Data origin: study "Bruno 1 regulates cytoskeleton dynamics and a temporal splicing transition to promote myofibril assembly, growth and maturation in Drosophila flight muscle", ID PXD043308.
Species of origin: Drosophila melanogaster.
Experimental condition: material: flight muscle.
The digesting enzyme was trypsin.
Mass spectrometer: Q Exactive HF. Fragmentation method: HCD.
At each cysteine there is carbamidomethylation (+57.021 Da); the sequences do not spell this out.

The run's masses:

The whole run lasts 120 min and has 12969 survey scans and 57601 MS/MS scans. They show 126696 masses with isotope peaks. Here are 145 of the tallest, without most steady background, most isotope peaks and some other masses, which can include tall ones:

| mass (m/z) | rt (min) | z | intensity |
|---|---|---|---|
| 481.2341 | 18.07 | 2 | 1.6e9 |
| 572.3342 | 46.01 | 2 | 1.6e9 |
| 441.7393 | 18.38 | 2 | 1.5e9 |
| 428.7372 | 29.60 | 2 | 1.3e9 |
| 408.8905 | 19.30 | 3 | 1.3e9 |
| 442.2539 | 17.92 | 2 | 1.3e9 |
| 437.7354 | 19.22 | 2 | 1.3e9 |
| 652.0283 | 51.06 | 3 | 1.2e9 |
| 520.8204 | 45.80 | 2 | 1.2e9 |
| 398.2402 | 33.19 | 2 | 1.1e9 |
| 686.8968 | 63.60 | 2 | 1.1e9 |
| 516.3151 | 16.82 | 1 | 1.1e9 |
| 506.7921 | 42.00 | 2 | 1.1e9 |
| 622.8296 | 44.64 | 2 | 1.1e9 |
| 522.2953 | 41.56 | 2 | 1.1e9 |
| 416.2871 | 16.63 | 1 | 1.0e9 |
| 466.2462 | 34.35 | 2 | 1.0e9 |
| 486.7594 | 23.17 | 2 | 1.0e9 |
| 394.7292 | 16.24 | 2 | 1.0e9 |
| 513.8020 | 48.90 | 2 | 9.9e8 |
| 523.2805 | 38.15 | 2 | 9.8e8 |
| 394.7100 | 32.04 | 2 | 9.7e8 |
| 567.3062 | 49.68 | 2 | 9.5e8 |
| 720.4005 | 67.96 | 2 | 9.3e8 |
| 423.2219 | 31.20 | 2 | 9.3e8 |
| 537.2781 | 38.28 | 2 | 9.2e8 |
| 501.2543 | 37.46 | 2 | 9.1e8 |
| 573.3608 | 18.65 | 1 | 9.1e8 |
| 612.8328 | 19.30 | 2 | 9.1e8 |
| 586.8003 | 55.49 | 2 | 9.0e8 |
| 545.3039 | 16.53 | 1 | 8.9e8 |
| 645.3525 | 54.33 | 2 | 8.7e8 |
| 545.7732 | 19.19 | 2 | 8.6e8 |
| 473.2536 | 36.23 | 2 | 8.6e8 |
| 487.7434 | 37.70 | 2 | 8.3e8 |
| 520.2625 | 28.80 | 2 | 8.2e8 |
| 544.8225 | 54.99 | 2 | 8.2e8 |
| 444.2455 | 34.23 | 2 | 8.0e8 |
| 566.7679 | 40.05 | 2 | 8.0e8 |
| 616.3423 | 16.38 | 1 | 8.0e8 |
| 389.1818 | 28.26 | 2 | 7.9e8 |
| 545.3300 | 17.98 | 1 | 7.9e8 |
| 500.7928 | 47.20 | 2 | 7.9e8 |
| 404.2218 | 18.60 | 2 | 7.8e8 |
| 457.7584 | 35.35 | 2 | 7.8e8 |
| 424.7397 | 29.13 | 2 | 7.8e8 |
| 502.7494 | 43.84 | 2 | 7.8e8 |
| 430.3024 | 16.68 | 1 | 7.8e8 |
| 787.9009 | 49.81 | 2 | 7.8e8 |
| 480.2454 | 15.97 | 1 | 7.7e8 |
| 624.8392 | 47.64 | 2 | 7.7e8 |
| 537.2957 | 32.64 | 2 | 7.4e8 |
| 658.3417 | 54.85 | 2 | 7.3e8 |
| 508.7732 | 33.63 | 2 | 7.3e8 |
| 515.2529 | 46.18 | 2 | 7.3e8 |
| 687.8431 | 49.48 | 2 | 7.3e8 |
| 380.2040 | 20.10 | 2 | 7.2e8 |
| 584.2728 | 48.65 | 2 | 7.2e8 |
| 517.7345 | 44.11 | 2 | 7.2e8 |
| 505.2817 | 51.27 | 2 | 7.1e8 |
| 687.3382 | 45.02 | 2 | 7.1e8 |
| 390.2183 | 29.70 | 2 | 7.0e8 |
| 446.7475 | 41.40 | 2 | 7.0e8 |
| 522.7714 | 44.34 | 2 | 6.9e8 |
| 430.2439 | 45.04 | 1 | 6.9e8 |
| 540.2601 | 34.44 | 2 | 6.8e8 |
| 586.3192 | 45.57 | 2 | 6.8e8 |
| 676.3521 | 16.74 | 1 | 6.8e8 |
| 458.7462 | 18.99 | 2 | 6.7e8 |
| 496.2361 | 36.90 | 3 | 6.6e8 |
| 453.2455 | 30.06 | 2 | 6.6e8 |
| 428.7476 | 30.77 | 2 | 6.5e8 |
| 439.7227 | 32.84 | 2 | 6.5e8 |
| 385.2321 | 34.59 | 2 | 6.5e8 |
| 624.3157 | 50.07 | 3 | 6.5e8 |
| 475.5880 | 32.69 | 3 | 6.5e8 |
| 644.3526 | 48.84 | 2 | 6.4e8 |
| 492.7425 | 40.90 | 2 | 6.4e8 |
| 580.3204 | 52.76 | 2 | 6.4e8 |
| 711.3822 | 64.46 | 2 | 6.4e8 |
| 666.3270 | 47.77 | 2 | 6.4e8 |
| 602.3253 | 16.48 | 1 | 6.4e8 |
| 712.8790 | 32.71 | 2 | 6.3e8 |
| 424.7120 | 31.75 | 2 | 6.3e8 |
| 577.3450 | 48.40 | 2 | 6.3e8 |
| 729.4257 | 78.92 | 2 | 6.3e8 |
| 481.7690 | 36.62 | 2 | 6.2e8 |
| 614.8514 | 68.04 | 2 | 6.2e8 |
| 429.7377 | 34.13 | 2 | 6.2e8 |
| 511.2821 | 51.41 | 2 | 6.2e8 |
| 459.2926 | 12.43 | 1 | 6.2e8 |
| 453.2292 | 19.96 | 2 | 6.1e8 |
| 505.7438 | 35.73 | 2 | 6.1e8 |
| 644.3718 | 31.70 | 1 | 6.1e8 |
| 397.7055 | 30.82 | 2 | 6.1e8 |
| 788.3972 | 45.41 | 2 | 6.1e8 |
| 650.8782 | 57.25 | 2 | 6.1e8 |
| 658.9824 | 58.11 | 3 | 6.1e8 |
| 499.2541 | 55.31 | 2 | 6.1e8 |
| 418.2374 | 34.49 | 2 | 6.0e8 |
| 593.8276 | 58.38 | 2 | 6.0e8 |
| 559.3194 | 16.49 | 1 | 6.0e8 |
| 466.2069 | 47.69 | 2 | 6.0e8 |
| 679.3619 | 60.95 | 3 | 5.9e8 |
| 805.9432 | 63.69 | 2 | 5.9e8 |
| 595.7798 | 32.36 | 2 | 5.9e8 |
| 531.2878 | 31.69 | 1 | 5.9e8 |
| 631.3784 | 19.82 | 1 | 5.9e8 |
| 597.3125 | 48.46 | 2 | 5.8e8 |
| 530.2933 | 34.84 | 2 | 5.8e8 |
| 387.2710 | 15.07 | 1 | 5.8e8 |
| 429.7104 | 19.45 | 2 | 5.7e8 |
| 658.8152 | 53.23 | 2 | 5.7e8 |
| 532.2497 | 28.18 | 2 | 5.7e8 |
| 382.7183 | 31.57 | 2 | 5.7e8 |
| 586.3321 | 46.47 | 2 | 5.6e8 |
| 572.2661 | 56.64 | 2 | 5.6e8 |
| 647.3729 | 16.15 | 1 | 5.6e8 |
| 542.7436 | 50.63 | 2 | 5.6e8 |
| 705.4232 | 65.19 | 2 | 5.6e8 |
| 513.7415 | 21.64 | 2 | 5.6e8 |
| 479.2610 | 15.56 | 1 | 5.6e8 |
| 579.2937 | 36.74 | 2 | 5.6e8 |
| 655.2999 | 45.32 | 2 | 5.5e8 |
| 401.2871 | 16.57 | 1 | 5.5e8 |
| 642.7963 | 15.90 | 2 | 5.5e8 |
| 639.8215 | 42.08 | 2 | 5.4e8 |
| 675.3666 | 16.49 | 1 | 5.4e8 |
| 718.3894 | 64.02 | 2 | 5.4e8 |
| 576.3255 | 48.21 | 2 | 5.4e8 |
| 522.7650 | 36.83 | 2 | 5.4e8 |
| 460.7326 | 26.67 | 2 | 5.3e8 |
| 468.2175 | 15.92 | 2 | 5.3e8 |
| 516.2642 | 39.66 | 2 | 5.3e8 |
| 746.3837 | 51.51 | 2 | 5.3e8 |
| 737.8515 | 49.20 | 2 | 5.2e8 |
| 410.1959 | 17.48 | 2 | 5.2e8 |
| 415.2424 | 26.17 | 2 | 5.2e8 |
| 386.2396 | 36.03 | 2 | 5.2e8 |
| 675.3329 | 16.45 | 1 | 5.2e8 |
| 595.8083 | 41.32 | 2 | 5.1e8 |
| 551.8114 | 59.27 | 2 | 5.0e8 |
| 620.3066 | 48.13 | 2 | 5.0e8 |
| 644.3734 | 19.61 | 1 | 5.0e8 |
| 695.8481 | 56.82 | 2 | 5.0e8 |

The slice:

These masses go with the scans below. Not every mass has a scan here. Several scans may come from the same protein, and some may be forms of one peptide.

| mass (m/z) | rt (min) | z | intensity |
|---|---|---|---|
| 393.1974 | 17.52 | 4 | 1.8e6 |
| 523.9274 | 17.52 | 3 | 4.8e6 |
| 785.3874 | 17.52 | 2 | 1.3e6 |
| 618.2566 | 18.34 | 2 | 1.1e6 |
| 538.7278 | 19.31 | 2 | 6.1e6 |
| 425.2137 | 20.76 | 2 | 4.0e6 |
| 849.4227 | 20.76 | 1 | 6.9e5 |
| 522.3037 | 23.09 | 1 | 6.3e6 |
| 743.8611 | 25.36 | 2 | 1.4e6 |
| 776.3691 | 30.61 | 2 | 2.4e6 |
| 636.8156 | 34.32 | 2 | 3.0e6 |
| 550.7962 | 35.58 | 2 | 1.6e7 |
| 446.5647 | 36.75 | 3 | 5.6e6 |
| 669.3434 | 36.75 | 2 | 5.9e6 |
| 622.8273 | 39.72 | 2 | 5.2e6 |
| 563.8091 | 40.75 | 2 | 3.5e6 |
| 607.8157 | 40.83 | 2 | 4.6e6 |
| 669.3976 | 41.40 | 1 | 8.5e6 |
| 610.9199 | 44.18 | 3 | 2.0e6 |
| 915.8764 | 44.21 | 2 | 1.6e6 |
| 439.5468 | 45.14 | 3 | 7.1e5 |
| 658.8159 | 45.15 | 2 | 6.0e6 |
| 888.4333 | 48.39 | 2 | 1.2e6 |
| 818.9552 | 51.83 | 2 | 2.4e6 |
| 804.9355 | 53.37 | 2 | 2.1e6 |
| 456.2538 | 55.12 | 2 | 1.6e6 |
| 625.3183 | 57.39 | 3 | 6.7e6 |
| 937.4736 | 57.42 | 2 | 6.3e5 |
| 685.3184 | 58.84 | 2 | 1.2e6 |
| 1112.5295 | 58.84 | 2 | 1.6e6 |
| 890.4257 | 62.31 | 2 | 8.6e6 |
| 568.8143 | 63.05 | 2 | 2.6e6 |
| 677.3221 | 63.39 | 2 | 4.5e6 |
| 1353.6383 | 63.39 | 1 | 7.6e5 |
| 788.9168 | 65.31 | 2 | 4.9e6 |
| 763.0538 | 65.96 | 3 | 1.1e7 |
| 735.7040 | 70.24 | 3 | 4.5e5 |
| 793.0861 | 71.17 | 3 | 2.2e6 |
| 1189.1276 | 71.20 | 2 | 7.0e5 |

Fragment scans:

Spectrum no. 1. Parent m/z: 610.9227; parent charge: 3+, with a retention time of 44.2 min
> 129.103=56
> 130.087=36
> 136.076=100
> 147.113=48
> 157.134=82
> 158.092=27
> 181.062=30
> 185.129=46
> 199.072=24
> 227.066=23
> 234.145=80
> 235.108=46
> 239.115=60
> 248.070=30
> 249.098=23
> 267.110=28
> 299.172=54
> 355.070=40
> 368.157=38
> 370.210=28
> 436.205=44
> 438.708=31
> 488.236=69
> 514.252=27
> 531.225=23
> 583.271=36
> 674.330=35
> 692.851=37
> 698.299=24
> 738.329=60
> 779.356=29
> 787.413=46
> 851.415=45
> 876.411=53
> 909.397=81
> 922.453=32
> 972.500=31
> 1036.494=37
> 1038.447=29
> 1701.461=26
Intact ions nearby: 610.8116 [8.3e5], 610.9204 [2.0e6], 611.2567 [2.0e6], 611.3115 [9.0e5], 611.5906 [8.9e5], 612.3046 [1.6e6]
Interpretation: EDFYTHEPNDFSDSK - 0.99
Protein: Limpet, isoform K (Lmpt, Q7KUQ6)
Fragment assignments: 129.10: y1-H2O+; 130.09: y1-NH3+; 136.08: immonium Y; 147.11: y1+; 227.07: b2-H2O+; 234.15: y2+; 368.16: int. THE; 436.21: y4+; 531.23: int. YTHE; 583.27: y5+; 698.30: y6+; 909.40: y8+; 1038.45: y9+
Likely interfering peptide: ALNALCNGLM(+15.99)K, charge 2, m/z 610.81; its peaks: 185.13: b2+; 299.17: b3+; 370.21: b4+; 738.33: y6+; 851.42: y7+; 922.45: y8+; 1036.49: y9+

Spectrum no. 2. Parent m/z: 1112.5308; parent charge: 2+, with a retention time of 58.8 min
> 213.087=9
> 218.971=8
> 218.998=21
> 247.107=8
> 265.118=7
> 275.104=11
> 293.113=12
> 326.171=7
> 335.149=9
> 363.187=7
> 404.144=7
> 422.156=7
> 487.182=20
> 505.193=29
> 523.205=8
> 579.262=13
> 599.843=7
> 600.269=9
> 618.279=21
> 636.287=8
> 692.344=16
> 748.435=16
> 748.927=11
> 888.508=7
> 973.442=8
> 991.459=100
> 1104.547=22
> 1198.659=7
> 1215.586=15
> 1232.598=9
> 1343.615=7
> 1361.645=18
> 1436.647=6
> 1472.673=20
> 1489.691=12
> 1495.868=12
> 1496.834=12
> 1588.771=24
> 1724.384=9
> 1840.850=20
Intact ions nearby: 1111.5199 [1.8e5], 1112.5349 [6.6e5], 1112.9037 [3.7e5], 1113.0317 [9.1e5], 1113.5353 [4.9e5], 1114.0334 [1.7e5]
Interpretation: EYETIVQEQLPSDLSESEK - 0.99
Protein: Limpet, isoform K (Lmpt, Q7KUQ6)
Fragment assignments: 265.12: a2+; 275.10: b2-H2O+; 293.11: b2+; 363.19: y3+; 404.14: b3-H2O+; 422.16: b3+; 505.19: b4-H2O+; 523.21: b4+; 579.26: y5+; 618.28: b5-H2O+; 636.29: b5+; 692.34: y6+; 973.44: y9-H2O+; 991.46: y9+; 1104.55: y10+; 1215.59: b10-H2O+; 1232.60: y11+; 1361.65: y12+; 1472.67: y13-NH3+; 1489.69: y13+; 1588.77: y14+

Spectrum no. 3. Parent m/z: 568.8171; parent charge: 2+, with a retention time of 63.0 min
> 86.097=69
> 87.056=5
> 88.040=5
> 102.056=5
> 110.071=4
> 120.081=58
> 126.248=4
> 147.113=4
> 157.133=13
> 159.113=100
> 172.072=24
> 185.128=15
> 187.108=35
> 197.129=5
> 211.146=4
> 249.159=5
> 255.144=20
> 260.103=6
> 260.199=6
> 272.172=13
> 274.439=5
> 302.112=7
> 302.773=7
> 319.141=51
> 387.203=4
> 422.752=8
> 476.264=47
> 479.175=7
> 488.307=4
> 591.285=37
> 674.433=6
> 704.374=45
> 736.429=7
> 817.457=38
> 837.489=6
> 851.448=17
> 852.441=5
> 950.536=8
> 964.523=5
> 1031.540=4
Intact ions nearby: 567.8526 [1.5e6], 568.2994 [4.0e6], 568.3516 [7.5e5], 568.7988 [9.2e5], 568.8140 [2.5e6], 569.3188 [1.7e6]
Interpretation: SVVDTFDILK - 0.90
Protein: Limpet, isoform K (Lmpt, Q7KUQ6)
Fragment assignments: 86.10: immonium L/I; 88.04: immonium D; 120.08: immonium F; 147.11: y1+; 159.11: a2+; 187.11: b2+; 260.20: y2+; 479.18: int. DTFD; 488.31: y4+; 736.43: y6+; 851.45: y7+; 950.54: y8+

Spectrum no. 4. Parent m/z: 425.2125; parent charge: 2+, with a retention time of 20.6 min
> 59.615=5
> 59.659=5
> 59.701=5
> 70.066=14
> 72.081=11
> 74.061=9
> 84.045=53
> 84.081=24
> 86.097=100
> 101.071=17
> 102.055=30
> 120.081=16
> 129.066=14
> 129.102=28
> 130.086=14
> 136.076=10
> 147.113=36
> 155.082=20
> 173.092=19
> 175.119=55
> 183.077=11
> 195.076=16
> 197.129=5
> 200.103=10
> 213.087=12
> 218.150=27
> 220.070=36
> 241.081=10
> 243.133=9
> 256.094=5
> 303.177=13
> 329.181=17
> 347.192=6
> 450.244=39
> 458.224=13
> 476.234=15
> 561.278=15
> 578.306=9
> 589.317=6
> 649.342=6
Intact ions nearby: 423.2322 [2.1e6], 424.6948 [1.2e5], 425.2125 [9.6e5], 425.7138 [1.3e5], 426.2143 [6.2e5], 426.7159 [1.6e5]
Interpretation: EAAQFQR - 0.99
Protein: Limpet, isoform K (Lmpt, Q7KUQ6)
Fragment assignments: 84.05: immonium E-H2O; 101.07: immonium Q; 102.06: a1+; 120.08: immonium F; 173.09: a2+; 175.12: y1+; 183.08: b2-H2O+; 303.18: y2+; 450.24: y3+; 561.28: y4-NH3+; 578.31: y4+; 649.34: y5+

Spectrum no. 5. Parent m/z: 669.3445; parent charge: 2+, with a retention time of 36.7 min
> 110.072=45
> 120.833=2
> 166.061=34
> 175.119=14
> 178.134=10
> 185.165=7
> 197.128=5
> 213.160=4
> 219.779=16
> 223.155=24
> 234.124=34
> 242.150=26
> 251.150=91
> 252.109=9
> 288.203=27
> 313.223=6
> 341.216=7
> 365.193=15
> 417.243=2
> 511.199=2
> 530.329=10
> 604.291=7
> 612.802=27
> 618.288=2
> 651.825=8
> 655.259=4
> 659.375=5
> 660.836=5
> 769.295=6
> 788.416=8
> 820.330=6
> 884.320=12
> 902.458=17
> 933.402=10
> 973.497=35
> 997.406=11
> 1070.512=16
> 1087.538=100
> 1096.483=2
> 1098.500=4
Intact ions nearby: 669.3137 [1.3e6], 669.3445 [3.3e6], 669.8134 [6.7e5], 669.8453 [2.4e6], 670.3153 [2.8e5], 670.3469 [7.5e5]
Interpretation: LHNANEEIELR - 0.99
Protein: Limpet, isoform K (Lmpt, Q7KUQ6)
Fragment assignments: 110.07: immonium H; 175.12: y1+; 223.16: a2+; 251.15: b2+; 252.11: int. HN; 288.20: y2+; 365.19: b3+; 417.24: y3+; 530.33: y4+; 604.29: y10-NH3++; 612.80: y10++; 659.38: y5+; 660.84: parent-NH3++; 788.42: y6+; 902.46: y7+; 973.50: y8+; 1070.51: y9-NH3+; 1087.54: y9+

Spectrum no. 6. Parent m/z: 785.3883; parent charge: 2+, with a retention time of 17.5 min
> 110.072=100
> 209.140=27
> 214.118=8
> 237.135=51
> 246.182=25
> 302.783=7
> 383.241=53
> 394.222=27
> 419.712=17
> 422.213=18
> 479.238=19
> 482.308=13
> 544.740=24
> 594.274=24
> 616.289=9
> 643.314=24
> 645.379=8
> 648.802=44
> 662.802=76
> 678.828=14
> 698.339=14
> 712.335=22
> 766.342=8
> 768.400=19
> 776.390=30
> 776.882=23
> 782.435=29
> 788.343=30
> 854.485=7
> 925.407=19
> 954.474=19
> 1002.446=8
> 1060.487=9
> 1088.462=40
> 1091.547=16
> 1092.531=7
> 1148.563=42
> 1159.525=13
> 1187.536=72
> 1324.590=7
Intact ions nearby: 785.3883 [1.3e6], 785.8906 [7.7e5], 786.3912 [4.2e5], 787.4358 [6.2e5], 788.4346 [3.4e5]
Interpretation: VNAHGHGDHYVHVK - 0.99
Protein: DnaJ homolog l(2)tid, mitochondrial (l(2)tid, Q27237)
Fragment assignments: 110.07: immonium H; 209.14: int. VH-CO; 214.12: b2+; 237.14: int. VH; 246.18: y2+; 383.24: y3+; 394.22: a4+; 422.21: b4+; 479.24: b5+; 482.31: y4+; 544.74: b10++; 594.27: b11++; 616.29: b6+; 643.31: y11++; 645.38: y5+; 662.80: b12++; 678.83: y12++; 712.34: b13++; 776.39: parent-H2O++; 776.88: parent-NH3++; 782.44: y6+; 788.34: b8+; 925.41: b9+; 954.47: y8+; 1088.46: b10+; 1091.55: y9+; 1148.56: y10+; 1187.54: b11+; 1324.59: b12+

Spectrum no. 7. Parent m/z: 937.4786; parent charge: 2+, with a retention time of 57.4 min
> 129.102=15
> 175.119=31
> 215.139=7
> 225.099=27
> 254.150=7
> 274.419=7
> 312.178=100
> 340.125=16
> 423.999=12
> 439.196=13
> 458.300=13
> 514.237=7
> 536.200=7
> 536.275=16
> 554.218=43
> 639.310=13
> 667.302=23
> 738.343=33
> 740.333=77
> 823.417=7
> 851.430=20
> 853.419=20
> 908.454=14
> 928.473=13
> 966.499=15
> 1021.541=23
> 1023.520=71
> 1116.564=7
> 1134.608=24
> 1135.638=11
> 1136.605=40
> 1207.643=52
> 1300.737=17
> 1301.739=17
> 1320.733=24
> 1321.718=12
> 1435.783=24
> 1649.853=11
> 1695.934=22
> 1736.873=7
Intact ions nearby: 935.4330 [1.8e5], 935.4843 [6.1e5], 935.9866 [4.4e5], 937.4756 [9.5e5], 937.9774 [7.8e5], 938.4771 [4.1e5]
Interpretation: HSDVDIALGLIPESDHR - 0.99
Protein: Limpet, isoform K (Lmpt, Q7KUQ6)
Fragment assignments: 175.12: y1+; 225.10: b2+; 312.18: y2+; 340.13: b3+; 439.20: b4+; 514.24: y4+; 554.22: b5+; 639.31: a6+; 667.30: b6+; 738.34: b7+; 740.33: y6+; 851.43: b8+; 853.42: y7+; 908.45: b9+; 928.47: parent-H2O++; 966.50: y8+; 1021.54: b10+; 1023.52: y9+; 1134.61: b11+; 1136.61: y10+; 1207.64: y11+; 1320.73: y12+; 1649.85: y15+; 1736.87: y16+

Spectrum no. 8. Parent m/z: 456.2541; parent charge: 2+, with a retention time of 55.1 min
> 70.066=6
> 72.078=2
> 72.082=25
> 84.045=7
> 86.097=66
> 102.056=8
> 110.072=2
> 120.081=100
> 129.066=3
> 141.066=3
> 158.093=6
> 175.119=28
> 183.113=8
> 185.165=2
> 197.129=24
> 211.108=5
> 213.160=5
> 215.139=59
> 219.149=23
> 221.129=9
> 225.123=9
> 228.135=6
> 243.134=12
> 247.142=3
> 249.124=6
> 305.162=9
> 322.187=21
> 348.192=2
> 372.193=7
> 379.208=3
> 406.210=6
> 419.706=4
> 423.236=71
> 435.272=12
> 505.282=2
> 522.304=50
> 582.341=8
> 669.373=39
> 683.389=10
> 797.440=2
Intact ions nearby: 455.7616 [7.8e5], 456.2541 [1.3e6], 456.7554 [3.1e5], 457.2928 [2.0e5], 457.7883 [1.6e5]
Interpretation: ELFVTFR - 0.99
Protein: DnaJ homolog l(2)tid, mitochondrial (l(2)tid, Q27237)
Fragment assignments: 72.08: immonium V; 84.05: immonium E-H2O; 86.10: immonium L/I; 102.06: a1+; 120.08: immonium F; 158.09: y1-NH3+; 175.12: y1+; 215.14: a2+; 219.15: int. FV-CO; 221.13: int. TF-CO; 225.12: b2-H2O+; 243.13: b2+; 247.14: int. FV; 249.12: int. TF; 305.16: y2-NH3+; 322.19: y2+; 348.19: int. FVT; 372.19: b3-H2O+; 406.21: y3-NH3+; 423.24: y3+; 505.28: y4-NH3+; 522.30: y4+; 669.37: y5+

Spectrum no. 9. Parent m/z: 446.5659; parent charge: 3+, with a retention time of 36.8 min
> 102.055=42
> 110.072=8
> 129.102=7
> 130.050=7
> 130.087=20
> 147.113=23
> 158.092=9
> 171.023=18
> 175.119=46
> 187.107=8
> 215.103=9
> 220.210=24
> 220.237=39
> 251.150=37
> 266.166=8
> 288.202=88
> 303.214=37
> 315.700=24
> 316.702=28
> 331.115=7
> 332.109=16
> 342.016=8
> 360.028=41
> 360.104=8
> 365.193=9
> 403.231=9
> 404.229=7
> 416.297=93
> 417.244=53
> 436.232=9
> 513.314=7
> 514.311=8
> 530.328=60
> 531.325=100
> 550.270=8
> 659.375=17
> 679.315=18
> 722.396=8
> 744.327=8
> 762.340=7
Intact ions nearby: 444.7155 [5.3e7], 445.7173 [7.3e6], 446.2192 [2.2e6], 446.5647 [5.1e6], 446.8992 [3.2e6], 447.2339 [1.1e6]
The same neutral mass as scan 5, in a different charge state and at about the same time. The peaks in common include that scan's b2+, b3+, y1+, y2+, y3+, y4+ and y5+.
Interpretation: LHNANEEIELR - 0.99
Protein: Limpet, isoform K (Lmpt, Q7KUQ6)
Fragment assignments: 102.06: immonium E; 110.07: immonium H; 158.09: y1-NH3+; 175.12: y1+; 251.15: b2+; 288.20: y2+; 365.19: b3+; 417.24: y3+; 436.23: b4+; 530.33: y4+; 550.27: b5+; 659.38: y5+; 679.32: b6+

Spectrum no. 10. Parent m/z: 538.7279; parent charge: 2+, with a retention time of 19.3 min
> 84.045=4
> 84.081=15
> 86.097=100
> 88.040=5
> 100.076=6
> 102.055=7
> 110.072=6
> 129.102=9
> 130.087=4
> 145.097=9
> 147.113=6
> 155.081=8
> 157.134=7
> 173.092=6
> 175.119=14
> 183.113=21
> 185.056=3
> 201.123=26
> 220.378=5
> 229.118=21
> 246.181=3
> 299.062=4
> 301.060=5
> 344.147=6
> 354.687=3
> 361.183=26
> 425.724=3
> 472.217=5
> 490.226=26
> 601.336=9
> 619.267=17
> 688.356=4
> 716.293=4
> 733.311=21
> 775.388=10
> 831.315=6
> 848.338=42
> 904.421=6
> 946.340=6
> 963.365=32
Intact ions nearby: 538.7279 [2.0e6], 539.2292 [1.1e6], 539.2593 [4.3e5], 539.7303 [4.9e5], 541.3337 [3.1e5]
Interpretation: LDDNEEGER - 0.99
Protein: Limpet, isoform K (Lmpt, Q7KUQ6)
Fragment assignments: 84.05: immonium E-H2O; 86.10: immonium L/I; 88.04: immonium D; 102.06: immonium E; 175.12: y1+; 201.12: a2+; 229.12: b2+; 344.15: b3+; 361.18: y3+; 472.22: y4-H2O+; 490.23: y4+; 619.27: y5+; 733.31: y6+; 831.32: y7-NH3+; 848.34: y7+; 946.34: y8-NH3+; 963.37: y8+

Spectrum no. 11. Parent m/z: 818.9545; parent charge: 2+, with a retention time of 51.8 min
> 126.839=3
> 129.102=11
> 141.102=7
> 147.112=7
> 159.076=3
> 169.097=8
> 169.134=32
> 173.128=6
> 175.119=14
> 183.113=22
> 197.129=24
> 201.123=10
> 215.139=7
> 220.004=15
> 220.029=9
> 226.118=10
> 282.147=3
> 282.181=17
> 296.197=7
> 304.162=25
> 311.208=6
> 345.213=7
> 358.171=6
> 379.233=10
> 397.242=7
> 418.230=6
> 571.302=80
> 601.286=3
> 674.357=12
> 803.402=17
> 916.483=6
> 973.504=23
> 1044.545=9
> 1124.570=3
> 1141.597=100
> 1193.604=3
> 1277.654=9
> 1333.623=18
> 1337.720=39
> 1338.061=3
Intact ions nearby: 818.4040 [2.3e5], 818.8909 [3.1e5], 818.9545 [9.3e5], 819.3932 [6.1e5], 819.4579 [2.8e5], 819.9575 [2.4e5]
Interpretation: VTVPVPAGIENGQTVR - 0.99
Protein: DnaJ homolog l(2)tid, mitochondrial (l(2)tid, Q27237)
Fragment assignments: 141.10: int. PA-CO; 169.10: int. PA; 169.13: int. VP-CO; 173.13: a2+; 175.12: y1+; 183.11: b2-H2O+; 197.13: int. VP; 201.12: b2+; 226.12: int. PAG; 282.18: b3-H2O+; 296.20: int. VPV; 379.23: b4-H2O+; 397.24: b4+; 571.30: y11++; 674.36: y6+; 803.40: y7+; 916.48: y8+; 973.50: y9+; 1044.55: y10+; 1124.57: y11-NH3+; 1141.60: y11+; 1337.72: y13+

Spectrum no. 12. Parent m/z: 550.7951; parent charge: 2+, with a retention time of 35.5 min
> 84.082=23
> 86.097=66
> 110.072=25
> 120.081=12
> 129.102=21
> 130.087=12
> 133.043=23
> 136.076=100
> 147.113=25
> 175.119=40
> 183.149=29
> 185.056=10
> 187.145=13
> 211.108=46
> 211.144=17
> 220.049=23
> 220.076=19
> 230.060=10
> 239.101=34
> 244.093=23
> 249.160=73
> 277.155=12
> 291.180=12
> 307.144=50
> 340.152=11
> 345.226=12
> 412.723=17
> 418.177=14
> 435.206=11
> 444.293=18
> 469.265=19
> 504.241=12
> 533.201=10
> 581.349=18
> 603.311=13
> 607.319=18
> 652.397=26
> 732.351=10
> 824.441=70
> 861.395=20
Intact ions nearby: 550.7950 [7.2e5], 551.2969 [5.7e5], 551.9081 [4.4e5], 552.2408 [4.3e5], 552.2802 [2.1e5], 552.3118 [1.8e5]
Interpretation: YLGDAHVVAR - 0.99
Protein: Limpet, isoform K (Lmpt, Q7KUQ6)
Fragment assignments: 86.10: immonium L/I; 110.07: immonium H; 136.08: immonium Y; 175.12: y1+; 244.09: int. GDA; 249.16: a2+; 277.16: b2+; 291.18: y5++; 345.23: y3+; 412.72: y8++; 444.29: y4+; 469.27: y9++; 581.35: y5+; 652.40: y6+; 824.44: y8+

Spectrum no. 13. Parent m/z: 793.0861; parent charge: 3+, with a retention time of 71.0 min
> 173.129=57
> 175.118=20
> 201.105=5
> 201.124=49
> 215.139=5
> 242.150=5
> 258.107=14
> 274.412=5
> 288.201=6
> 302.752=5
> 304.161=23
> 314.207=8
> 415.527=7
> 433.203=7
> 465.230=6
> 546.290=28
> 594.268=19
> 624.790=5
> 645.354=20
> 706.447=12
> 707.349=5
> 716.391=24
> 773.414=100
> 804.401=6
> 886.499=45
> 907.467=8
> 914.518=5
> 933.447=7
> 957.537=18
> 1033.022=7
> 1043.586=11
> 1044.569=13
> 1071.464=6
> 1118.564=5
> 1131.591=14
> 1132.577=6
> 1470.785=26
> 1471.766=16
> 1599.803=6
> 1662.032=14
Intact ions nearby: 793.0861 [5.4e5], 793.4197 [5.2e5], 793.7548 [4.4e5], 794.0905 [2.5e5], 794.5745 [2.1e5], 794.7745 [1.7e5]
Interpretation: SILPMVHEPLESSALGAVLEER - 0.99
Protein: Limpet, isoform K (Lmpt, Q7KUQ6)
Fragment assignments: 173.13: a2+; 175.12: y1+; 201.12: b2+; 242.15: int. ALG; 304.16: y2+; 314.21: b3+; 433.20: y3+; 465.23: int. PMVH; 546.29: y4+; 594.27: int. PMVHE; 645.35: y5+; 716.39: y6+; 773.41: y7+; 886.50: y8+; 907.47: b8+; 957.54: y9+; 1044.57: y10+; 1131.59: y11+; 1470.79: y14+; 1599.80: y15+

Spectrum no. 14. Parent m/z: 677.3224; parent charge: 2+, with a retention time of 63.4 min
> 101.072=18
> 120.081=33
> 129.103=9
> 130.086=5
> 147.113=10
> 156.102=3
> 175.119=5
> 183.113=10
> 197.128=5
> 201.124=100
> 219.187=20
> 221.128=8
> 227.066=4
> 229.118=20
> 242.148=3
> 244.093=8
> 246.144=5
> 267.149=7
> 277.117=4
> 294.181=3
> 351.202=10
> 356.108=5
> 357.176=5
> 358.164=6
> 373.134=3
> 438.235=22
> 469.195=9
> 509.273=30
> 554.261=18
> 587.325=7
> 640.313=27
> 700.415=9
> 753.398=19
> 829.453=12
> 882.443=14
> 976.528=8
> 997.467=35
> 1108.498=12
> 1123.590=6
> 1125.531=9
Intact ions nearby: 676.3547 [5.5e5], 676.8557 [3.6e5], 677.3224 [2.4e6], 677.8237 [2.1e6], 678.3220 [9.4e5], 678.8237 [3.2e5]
Interpretation: DLQDELMASGFK - 0.99
Protein: Limpet, isoform K (Lmpt, Q7KUQ6)
Fragment assignments: 101.07: immonium Q; 120.08: immonium F; 129.10: y1-H2O+; 130.09: y1-NH3+; 147.11: y1+; 201.12: a2+; 229.12: b2+; 242.15: int. LQ; 244.09: int. QD; 294.18: y2+; 351.20: y3+; 357.18: b3+; 358.16: int. DEL; 373.13: int. QDE; 438.24: y4+; 509.27: y5+; 554.26: y10-H2O++; 640.31: y6+; 753.40: y7+; 882.44: y8+; 997.47: y9+; 1108.50: y10-NH3+; 1125.53: y10+
Likely interfering peptide: EVFFELNGQLR, charge 2, m/z 676.35; its peaks: 175.12: y1+; 587.33: y5+; 700.42: y6+; 829.45: y7+; 976.53: y8+; 1123.59: y9+

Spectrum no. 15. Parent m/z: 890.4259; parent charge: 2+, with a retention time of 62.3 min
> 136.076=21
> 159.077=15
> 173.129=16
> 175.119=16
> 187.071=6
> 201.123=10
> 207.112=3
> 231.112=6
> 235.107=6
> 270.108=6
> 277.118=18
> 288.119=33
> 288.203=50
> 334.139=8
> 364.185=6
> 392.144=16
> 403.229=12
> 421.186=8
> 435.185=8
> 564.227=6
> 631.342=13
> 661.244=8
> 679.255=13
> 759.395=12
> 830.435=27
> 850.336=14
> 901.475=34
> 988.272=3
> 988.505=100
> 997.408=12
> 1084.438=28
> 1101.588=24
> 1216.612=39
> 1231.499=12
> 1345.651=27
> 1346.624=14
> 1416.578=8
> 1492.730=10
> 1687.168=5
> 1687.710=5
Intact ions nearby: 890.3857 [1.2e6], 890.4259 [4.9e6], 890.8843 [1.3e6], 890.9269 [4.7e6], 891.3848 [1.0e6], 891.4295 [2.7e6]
Interpretation: TGEFEDISAAQLDDLR - 0.99
Protein: Limpet, isoform K (Lmpt, Q7KUQ6)
Fragment assignments: 159.08: b2+; 175.12: y1+; 187.07: int. GE; 270.11: b3-H2O+; 277.12: int. EF; 288.12: b3+; 288.20: y2+; 334.14: int. GEF; 392.14: int. FED; 403.23: y3+; 435.19: b4+; 564.23: b5+; 631.34: y5+; 661.24: b6-H2O+; 679.26: b6+; 759.40: y6+; 830.44: y7+; 901.48: y8+; 988.51: y9+; 1101.59: y10+; 1216.61: y11+; 1345.65: y12+; 1492.73: y13+
Likely interfering peptide: SIYANFSFGEQDMDR, charge 2, m/z 890.38; its peaks: 201.12: b2+; 364.19: b3+; 421.19: y3+; 850.34: y7+; 997.41: y8+; 1084.44: y9+; 1231.50: y10+; 1416.58: y12+

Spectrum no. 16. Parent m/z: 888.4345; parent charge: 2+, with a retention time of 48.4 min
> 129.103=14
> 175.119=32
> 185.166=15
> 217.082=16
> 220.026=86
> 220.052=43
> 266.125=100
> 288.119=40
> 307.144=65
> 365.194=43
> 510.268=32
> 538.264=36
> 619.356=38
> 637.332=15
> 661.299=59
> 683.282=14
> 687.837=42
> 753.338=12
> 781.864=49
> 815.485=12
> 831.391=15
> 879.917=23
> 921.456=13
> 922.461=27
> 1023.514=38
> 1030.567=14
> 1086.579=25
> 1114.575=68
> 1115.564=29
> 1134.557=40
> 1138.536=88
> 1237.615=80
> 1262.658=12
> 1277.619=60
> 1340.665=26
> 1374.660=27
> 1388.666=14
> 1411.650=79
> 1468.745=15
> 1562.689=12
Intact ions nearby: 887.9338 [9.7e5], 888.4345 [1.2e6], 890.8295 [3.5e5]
Interpretation: TDALHVDTSSEPLAYR via the M+1 peak - 0.99
Protein: CAP, isoform AC (CAP, A0A6M3QH40)
Fragment assignments: 175.12: y1+; 217.08: b2+; 288.12: b3+; 510.27: a5+; 538.26: b5+; 619.36: y5+; 637.33: b6+; 687.84: y12++; 922.46: y8+; 1023.51: y9+; 1138.54: y10+; 1237.62: y11+; 1374.66: y12+

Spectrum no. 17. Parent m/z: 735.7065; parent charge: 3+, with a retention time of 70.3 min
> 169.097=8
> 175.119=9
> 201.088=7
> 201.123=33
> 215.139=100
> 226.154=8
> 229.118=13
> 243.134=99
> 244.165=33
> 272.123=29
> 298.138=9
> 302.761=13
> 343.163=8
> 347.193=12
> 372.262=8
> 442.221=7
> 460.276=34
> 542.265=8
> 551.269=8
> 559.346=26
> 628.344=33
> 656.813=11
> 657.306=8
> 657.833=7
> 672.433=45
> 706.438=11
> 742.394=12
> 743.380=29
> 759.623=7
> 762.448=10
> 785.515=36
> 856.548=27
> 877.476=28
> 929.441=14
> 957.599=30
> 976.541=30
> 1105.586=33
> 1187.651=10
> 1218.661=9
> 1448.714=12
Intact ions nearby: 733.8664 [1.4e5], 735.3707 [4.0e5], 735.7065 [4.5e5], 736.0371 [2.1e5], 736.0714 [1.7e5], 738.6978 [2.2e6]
Interpretation: LEVGDLEDDIEVDLNYKPK via the M+1 peak - 0.99
Protein: Limpet, isoform K (Lmpt, Q7KUQ6)
Fragment assignments: 201.12: int. EV-CO; 215.14: a2+; 226.15: y2-H2O+; 229.12: int. EV; 243.13: b2+; 244.17: y2+; 272.12: int. VGD; 343.16: int. DLN; 372.26: y3+; 762.45: y6+; 877.48: y7+; 976.54: y8+; 1105.59: y9+; 1218.66: y10+; 1448.71: y12+

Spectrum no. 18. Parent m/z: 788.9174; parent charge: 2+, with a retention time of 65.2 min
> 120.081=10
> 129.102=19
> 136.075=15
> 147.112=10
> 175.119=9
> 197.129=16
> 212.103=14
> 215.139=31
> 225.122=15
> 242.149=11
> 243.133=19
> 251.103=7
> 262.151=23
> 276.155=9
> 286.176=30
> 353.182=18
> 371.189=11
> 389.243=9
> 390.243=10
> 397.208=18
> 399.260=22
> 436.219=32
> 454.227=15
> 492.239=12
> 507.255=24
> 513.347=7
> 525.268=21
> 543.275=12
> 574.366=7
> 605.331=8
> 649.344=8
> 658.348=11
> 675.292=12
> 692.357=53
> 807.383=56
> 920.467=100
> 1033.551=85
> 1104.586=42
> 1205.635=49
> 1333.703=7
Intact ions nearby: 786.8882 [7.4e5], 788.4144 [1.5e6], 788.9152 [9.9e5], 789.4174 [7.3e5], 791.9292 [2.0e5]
Interpretation: ELQTAILDSLTESR via the M+1 peak - 0.99
Protein: Limpet, isoform K (Lmpt, Q7KUQ6)
Fragment assignments: 175.12: y1+; 215.14: a2+; 225.12: b2-H2O+; 242.15: int. LQ; 243.13: b2+; 262.15: y2+; 286.18: int. TAI; 353.18: b3-H2O+; 371.19: b3+; 399.26: int. TAIL; 454.23: b4-H2O+; 492.24: y4+; 525.27: b5-H2O+; 543.28: b5+; 605.33: y5+; 658.35: y12-H2O++; 692.36: y6+; 807.38: y7+; 920.47: y8+; 1033.55: y9+; 1104.59: y10+; 1205.64: y11+; 1333.70: y12+

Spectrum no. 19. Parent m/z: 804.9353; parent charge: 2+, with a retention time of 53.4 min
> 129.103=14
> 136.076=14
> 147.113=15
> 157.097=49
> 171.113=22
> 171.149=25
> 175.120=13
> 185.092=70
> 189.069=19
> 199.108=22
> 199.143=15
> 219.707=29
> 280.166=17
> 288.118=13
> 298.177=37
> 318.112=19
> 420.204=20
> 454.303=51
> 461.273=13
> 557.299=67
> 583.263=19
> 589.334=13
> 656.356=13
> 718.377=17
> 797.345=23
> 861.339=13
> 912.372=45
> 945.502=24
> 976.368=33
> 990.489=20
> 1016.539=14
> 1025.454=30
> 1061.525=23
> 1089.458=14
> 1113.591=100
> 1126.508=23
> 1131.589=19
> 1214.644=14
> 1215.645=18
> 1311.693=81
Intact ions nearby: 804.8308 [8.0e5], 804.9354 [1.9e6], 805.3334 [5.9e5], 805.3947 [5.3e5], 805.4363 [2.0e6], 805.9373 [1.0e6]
Interpretation: SPLPTPANLEQSVQK - 0.99
Protein: Limpet, isoform K (Lmpt, Q7KUQ6)
Fragment assignments: 129.10: y1-H2O+; 147.11: y1+; 157.10: a2+; 171.11: int. PT-CO; 185.09: b2+; 199.11: int. PT; 280.17: b3-H2O+; 298.18: b3+; 461.27: y4+; 557.30: y10++; 589.33: y5+; 656.36: y12++; 718.38: y6+; 945.50: y8+; 1016.54: y9+; 1113.59: y10+; 1214.64: y11+; 1215.65: y11+ isotope; 1311.69: y12+
Likely interfering peptide: MGETTIDM(+15.99)MYGGMR, charge 2, m/z 804.83; its peaks: 175.12: y1+; 189.07: b2+; 318.11: b3+; 420.20: y4+; 861.34: y7+; 976.37: y8+; 1089.46: y9+

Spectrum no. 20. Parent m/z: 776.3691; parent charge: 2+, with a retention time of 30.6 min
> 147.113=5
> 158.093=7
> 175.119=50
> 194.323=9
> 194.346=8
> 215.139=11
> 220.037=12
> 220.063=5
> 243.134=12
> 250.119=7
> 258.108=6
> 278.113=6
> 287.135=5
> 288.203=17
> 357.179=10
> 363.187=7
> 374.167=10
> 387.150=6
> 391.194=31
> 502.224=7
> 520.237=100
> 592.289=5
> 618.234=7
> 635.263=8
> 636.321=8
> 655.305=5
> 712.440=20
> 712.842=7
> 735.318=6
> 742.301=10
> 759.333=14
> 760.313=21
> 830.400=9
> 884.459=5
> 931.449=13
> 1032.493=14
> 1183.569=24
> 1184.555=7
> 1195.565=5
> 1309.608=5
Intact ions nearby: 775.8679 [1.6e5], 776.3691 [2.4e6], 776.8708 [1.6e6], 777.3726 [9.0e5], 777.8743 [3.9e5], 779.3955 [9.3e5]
Interpretation: IENYTTGHSSVSEK - 0.99
Protein: CAP, isoform AC (CAP, A0A6M3QH40)
Fragment assignments: 147.11: y1+; 215.14: a2+; 243.13: b2+; 250.12: int. NY-CO; 278.11: int. NY; 357.18: b3+; 363.19: y3+; 502.22: b9++; 520.24: b4+; 636.32: y6+; 655.31: y12++; 830.40: y8+; 931.45: y9+; 1032.49: y10+; 1195.57: y11+; 1309.61: y12+

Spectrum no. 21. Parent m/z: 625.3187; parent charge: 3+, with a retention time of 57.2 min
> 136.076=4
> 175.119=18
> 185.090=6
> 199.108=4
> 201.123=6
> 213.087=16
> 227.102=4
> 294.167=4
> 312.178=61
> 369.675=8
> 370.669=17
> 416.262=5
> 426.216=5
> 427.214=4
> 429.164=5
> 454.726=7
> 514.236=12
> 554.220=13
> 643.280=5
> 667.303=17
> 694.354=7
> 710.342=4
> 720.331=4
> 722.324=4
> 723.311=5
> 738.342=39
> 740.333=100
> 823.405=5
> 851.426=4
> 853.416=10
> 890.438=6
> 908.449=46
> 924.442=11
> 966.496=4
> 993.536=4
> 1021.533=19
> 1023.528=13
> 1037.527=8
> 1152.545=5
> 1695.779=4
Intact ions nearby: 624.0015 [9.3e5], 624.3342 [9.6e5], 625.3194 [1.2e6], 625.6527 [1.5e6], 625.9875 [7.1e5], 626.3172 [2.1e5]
Same neutral mass as scan 7, at another charge and at about the same time. Recurring here: scan 7's b10+, y1+, y2+, y4+, y6+, y7+, y8+ and y9+.
Interpretation: HSDVDIALGLIPESDHR - 0.99
Protein: Limpet, isoform K (Lmpt, Q7KUQ6)
Fragment assignments: 175.12: y1+; 199.11: int. PE-CO; 227.10: int. PE; 294.17: y2-H2O+; 312.18: y2+; 369.68: b7++; 370.67: y6++; 426.22: b8++; 427.21: y7++; 429.16: int. PESD; 454.73: b9++; 514.24: y4+; 554.22: b5+; 643.28: y5+; 667.30: b6+; 710.34: a7+; 720.33: b7-H2O+; 722.32: y6-H2O+; 723.31: y6-NH3+; 738.34: b7+; 740.33: y6+; 851.43: b8+; 853.42: y7+; 890.44: b9-H2O+; 908.45: b9+; 966.50: y8+; 993.54: a10+; 1021.53: b10+; 1023.53: y9+

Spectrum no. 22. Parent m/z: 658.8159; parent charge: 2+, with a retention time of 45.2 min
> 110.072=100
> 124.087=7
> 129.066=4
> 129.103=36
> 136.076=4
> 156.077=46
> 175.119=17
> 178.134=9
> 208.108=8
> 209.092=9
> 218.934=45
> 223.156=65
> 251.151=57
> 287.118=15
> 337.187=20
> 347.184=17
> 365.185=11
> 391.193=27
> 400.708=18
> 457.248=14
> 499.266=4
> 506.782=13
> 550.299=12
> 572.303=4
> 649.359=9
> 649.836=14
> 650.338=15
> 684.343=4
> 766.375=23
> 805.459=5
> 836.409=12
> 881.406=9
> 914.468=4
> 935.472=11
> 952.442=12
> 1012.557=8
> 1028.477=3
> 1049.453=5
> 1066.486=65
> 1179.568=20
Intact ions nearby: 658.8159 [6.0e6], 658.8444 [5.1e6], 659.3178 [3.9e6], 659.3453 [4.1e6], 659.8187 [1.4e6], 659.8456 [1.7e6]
Interpretation: HLNADFLDSER - 0.99
Protein: Limpet, isoform K (Lmpt, Q7KUQ6)
Fragment assignments: 110.07: immonium H; 175.12: y1+; 223.16: a2+; 251.15: b2+; 347.18: b3-H2O+; 391.19: y3+; 766.38: y6+; 881.41: y7+; 952.44: y8+; 1049.45: y9-NH3+; 1066.49: y9+; 1179.57: y10+

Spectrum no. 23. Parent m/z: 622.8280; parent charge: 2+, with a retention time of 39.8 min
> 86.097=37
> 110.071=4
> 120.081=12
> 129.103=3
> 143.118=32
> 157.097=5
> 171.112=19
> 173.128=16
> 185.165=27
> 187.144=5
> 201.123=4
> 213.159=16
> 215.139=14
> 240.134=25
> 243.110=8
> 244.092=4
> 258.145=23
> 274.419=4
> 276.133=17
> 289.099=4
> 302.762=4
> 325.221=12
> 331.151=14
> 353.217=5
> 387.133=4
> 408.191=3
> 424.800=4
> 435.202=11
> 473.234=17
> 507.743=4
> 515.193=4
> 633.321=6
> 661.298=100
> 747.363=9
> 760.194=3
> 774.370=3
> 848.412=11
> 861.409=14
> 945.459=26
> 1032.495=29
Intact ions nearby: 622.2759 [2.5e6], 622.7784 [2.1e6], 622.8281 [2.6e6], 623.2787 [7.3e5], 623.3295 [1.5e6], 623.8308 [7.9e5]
Interpretation: VLSPTNSELER - 0.99
Protein: Limpet, isoform K (Lmpt, Q7KUQ6)
Fragment assignments: 86.10: immonium L/I; 185.17: a2+; 213.16: b2+; 473.23: y8++; 507.74: y9-H2O++; 633.32: y5+; 747.36: y6+; 848.41: y7+; 945.46: y8+; 1032.50: y9+

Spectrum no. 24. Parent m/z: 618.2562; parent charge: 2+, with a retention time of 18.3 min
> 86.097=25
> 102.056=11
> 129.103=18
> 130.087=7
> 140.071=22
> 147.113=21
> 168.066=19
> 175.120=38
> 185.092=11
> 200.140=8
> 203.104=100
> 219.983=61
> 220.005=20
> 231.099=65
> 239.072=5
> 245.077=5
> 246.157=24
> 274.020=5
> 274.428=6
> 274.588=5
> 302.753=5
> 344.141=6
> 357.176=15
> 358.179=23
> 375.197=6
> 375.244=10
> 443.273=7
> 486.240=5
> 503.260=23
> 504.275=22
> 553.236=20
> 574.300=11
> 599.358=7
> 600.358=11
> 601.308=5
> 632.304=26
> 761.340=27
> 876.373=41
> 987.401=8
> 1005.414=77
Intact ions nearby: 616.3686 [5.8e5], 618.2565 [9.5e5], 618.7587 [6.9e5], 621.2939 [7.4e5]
Interpretation: TEEDEEQEAR - 0.99
Protein: Limpet, isoform K (Lmpt, Q7KUQ6)
Fragment assignments: 102.06: immonium E; 175.12: y1+; 203.10: a2+; 231.10: b2+; 245.08: int. ED; 246.16: y2+; 358.18: y3-NH3+; 375.20: y3+; 486.24: y4-NH3+; 503.26: y4+; 632.30: y5+; 761.34: y6+; 876.37: y7+; 987.40: y8-H2O+; 1005.41: y8+

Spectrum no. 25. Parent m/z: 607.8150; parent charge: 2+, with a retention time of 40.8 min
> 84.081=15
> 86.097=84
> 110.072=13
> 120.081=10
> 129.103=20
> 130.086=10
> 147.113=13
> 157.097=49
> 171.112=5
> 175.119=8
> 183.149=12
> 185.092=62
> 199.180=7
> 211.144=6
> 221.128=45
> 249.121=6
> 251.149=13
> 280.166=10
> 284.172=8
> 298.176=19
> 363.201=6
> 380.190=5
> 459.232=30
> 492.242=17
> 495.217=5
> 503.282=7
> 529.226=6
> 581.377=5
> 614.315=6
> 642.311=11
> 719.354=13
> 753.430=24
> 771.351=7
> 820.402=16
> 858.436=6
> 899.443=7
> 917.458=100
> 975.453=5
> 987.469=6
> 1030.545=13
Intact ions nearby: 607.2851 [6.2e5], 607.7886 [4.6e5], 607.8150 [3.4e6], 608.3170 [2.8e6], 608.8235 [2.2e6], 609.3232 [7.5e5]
Interpretation: SPLPTSENLEK - 0.99
Protein: Limpet, isoform K (Lmpt, Q7KUQ6)
Fragment assignments: 84.08: immonium K-NH3; 86.10: immonium L/I; 129.10: y1-H2O+; 130.09: y1-NH3+; 147.11: y1+; 157.10: a2+; 183.15: int. PL-CO; 185.09: b2+; 211.14: int. PL; 280.17: b3-H2O+; 298.18: b3+; 459.23: y8++; 503.28: y4+; 529.23: int. PTSEN; 614.32: y5-H2O+; 642.31: int. PTSENL; 719.35: y6+; 820.40: y7+; 899.44: y8-H2O+; 917.46: y8+; 1030.55: y9+

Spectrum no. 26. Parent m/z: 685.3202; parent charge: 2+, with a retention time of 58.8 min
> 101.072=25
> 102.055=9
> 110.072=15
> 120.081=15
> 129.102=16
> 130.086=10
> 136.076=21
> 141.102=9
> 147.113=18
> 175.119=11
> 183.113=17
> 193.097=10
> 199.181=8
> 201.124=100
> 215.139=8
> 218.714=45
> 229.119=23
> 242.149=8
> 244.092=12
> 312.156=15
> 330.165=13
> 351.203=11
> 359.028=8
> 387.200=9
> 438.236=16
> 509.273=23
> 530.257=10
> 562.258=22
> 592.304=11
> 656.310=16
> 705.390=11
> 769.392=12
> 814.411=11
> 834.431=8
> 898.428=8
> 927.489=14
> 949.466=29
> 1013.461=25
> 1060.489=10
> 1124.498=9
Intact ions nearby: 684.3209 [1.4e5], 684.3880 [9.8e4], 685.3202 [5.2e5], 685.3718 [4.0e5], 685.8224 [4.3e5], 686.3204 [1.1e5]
Compared with scan 14, the neutral mass is about 16.00 Da heavier. Shared peaks include that scan's b2+, y1+, y3+, y4+ and y5+. Shifted by that mass: scan 14's y6+ to 656.31, y7+ to 769.39, y8+ to 898.43, y9+ to 1013.46.
Interpretation: DLQDELM(+15.99)ASGFK - 0.99
Protein: Limpet, isoform K (Lmpt, Q7KUQ6)
Fragment assignments: 101.07: immonium Q; 102.06: immonium E; 120.08: immonium F; 129.10: y1-H2O+; 130.09: y1-NH3+; 147.11: y1+; 201.12: a2+; 229.12: b2+; 242.15: int. LQ; 244.09: int. QD; 351.20: y3+; 438.24: y4+; 509.27: y5+; 562.26: y10-H2O++; 656.31: y6+; 705.39: y7-CH4SO+; 769.39: y7+; 834.43: y8-CH4SO+; 898.43: y8+; 949.47: y9-CH4SO+; 1013.46: y9+; 1124.50: y10-NH3+

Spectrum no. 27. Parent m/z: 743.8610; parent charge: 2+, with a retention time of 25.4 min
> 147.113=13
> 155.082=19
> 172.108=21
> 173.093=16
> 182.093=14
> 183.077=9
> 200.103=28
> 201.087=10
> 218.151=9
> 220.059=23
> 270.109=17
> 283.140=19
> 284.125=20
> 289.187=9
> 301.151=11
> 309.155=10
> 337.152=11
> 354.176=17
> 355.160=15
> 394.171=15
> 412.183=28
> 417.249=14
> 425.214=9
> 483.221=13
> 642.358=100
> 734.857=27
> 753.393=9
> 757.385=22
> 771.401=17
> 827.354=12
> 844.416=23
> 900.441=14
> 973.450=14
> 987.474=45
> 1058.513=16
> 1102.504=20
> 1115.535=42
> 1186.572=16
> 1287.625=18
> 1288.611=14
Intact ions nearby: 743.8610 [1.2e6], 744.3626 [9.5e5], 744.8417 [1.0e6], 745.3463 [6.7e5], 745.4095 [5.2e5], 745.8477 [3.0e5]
Interpretation: QATAGASEEPGAGAAAK - 0.99
Protein: DnaJ homolog l(2)tid, mitochondrial (l(2)tid, Q27237)
Fragment assignments: 147.11: y1+; 155.08: int. PG; 172.11: a2+; 173.09: int. AT; 182.09: b2-H2O+; 183.08: b2-NH3+; 200.10: b2+; 218.15: y2+; 283.14: b3-H2O+; 284.13: b3-NH3+; 289.19: y3+; 301.15: b3+; 354.18: b4-H2O+; 355.16: b4-NH3+; 412.18: b5-NH3+; 417.25: y5+; 425.21: int. PGAGAA; 483.22: b6-NH3+; 642.36: y8+; 734.86: parent-H2O++; 753.39: y9-H2O+; 771.40: y9+; 827.35: b9-H2O+; 900.44: y10+; 987.47: y11+; 1058.51: y12+; 1115.54: y13+; 1186.57: y14+; 1287.63: y15+

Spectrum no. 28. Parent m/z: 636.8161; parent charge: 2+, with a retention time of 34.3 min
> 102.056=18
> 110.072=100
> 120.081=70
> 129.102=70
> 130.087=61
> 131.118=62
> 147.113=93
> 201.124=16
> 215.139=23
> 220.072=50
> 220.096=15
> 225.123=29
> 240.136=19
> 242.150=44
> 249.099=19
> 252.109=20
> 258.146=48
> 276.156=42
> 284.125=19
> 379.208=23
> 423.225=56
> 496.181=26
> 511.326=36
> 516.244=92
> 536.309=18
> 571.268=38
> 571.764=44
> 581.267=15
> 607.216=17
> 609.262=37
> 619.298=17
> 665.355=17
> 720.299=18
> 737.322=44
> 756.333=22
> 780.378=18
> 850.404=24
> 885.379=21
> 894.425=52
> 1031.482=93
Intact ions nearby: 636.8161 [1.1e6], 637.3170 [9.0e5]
Interpretation: IQHNDEIFEK - 0.99
Protein: Limpet, isoform K (Lmpt, Q7KUQ6)
Fragment assignments: 102.06: immonium E; 110.07: immonium H; 120.08: immonium F; 129.10: y1-H2O+; 130.09: y1-NH3+; 147.11: y1+; 225.12: b2-NH3+; 242.15: b2+; 252.11: int. HN; 258.15: y2-H2O+; 276.16: y2+; 379.21: b3+; 423.23: y3+; 496.18: int. HNDE; 516.24: y8++; 536.31: y4+; 571.27: y9-H2O++; 571.76: y9-NH3++; 665.36: y5+; 720.30: b6-NH3+; 737.32: b6+; 780.38: y6+; 850.40: b7+; 894.43: y7+; 1031.48: y8+

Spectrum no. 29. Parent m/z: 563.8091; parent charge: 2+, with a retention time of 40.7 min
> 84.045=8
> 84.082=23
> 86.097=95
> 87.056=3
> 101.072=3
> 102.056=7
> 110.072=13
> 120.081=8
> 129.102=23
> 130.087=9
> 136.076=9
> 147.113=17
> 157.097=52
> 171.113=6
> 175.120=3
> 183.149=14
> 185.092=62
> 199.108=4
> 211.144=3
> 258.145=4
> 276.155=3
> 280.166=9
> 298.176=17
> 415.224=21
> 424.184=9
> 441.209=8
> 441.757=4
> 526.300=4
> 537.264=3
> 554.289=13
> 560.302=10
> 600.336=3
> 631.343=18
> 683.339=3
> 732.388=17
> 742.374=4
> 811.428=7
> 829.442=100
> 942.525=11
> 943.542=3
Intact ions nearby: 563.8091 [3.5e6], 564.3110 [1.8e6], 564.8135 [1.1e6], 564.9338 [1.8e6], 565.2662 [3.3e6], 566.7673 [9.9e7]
Interpretation: SPLPTAGNIEK - 0.99
Protein: Limpet, isoform K (Lmpt, Q7KUQ6)
Fragment assignments: 84.05: immonium E-H2O; 84.08: immonium K-NH3; 86.10: immonium L/I; 87.06: immonium N; 102.06: immonium E; 129.10: y1-H2O+; 130.09: y1-NH3+; 147.11: y1+; 157.10: a2+; 171.11: int. PT-CO; 183.15: int. PL-CO; 185.09: b2+; 199.11: int. PT; 211.14: int. PL; 258.15: y2-H2O+; 276.16: y2+; 280.17: b3-H2O+; 298.18: b3+; 415.22: y8++; 441.21: int. PTAGN; 560.30: y5+; 631.34: y6+; 732.39: y7+; 811.43: y8-H2O+; 829.44: y8+; 942.53: y9+

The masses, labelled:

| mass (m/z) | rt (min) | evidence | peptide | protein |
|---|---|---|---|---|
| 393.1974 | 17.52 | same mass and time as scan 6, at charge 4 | VNAHGHGDHYVHVK | l(2)tid |
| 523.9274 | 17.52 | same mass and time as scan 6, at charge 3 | VNAHGHGDHYVHVK | l(2)tid |
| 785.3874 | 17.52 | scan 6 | VNAHGHGDHYVHVK | l(2)tid |
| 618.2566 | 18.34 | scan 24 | TEEDEEQEAR | Lmpt |
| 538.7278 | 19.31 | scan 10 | LDDNEEGER | Lmpt |
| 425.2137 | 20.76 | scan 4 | EAAQFQR | Lmpt |
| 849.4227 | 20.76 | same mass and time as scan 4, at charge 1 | EAAQFQR | Lmpt |
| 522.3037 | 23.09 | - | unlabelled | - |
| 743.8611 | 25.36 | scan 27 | QATAGASEEPGAGAAAK | l(2)tid |
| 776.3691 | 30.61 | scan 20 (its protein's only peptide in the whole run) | IENYTTGHSSVSEK | CAP (rests on one peptide) |
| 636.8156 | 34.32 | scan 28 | IQHNDEIFEK | Lmpt |
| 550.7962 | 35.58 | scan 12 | YLGDAHVVAR | Lmpt |
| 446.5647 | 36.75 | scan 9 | LHNANEEIELR | Lmpt |
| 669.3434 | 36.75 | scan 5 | LHNANEEIELR | Lmpt |
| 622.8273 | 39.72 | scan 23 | VLSPTNSELER | Lmpt |
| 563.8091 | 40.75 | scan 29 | SPLPTAGNIEK | Lmpt |
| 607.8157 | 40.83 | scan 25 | SPLPTSENLEK | Lmpt |
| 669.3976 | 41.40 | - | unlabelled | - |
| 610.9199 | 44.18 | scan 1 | EDFYTHEPNDFSDSK | Lmpt |
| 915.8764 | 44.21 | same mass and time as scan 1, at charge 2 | EDFYTHEPNDFSDSK | Lmpt |
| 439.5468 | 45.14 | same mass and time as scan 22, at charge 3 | HLNADFLDSER | Lmpt |
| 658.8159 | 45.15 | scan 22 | HLNADFLDSER | Lmpt |
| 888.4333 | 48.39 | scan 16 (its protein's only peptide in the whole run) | TDALHVDTSSEPLAYR via the M+1 peak | CAP (rests on one peptide) |
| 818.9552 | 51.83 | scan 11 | VTVPVPAGIENGQTVR | l(2)tid |
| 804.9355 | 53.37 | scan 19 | SPLPTPANLEQSVQK | Lmpt |
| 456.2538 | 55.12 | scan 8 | ELFVTFR | l(2)tid |
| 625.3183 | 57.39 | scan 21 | HSDVDIALGLIPESDHR | Lmpt |
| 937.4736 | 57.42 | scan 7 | HSDVDIALGLIPESDHR | Lmpt |
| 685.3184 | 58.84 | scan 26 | DLQDELM(+15.99)ASGFK | Lmpt |
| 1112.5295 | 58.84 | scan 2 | EYETIVQEQLPSDLSESEK | Lmpt |
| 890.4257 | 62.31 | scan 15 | TGEFEDISAAQLDDLR | Lmpt |
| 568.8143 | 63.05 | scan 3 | SVVDTFDILK | Lmpt |
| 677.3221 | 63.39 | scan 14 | DLQDELMASGFK | Lmpt |
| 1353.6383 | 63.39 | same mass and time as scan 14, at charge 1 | DLQDELMASGFK | Lmpt |
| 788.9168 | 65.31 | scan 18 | ELQTAILDSLTESR via the M+1 peak | Lmpt |
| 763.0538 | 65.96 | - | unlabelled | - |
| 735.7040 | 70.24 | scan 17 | LEVGDLEDDIEVDLNYKPK via the M+1 peak | Lmpt |
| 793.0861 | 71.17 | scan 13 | SILPMVHEPLESSALGAVLEER | Lmpt |
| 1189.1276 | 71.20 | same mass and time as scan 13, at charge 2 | SILPMVHEPLESSALGAVLEER | Lmpt |

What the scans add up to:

- Scans 1, 2, 3, 4, 5, 7, 9, 10, 12, 13, 14, 15, 17, 18, 19, 21, 22, 23, 24, 25, 26, 28 and 29: 20 peptides of Limpet, isoform K (Lmpt, Q7KUQ6). These scans cover residues 861-882, 901-911, 1006-1016, 1026-1035, 1110-1124, 1237-1258, 1279-1290, 1312-1318, 1340-1353, 1366-1381, 1439-1449, 1507-1521, 1685-1703, 1731-1747, 1753-1762, 1777-1795, 1806-1814, 1820-1829 and 2130-2139 of its 2147 residues.
- Scans 6, 8, 11 and 27: 4 peptides of DnaJ homolog l(2)tid, mitochondrial (l(2)tid, Q27237). These scans cover residues 295-310, 317-323, 387-400 and 443-459 of its 520 residues.
- Scans 16 and 20: 2 peptides of CAP, isoform AC (CAP, A0A6M3QH40). These scans cover residues 2087-2100 and 2500-2515 of its 2568 residues.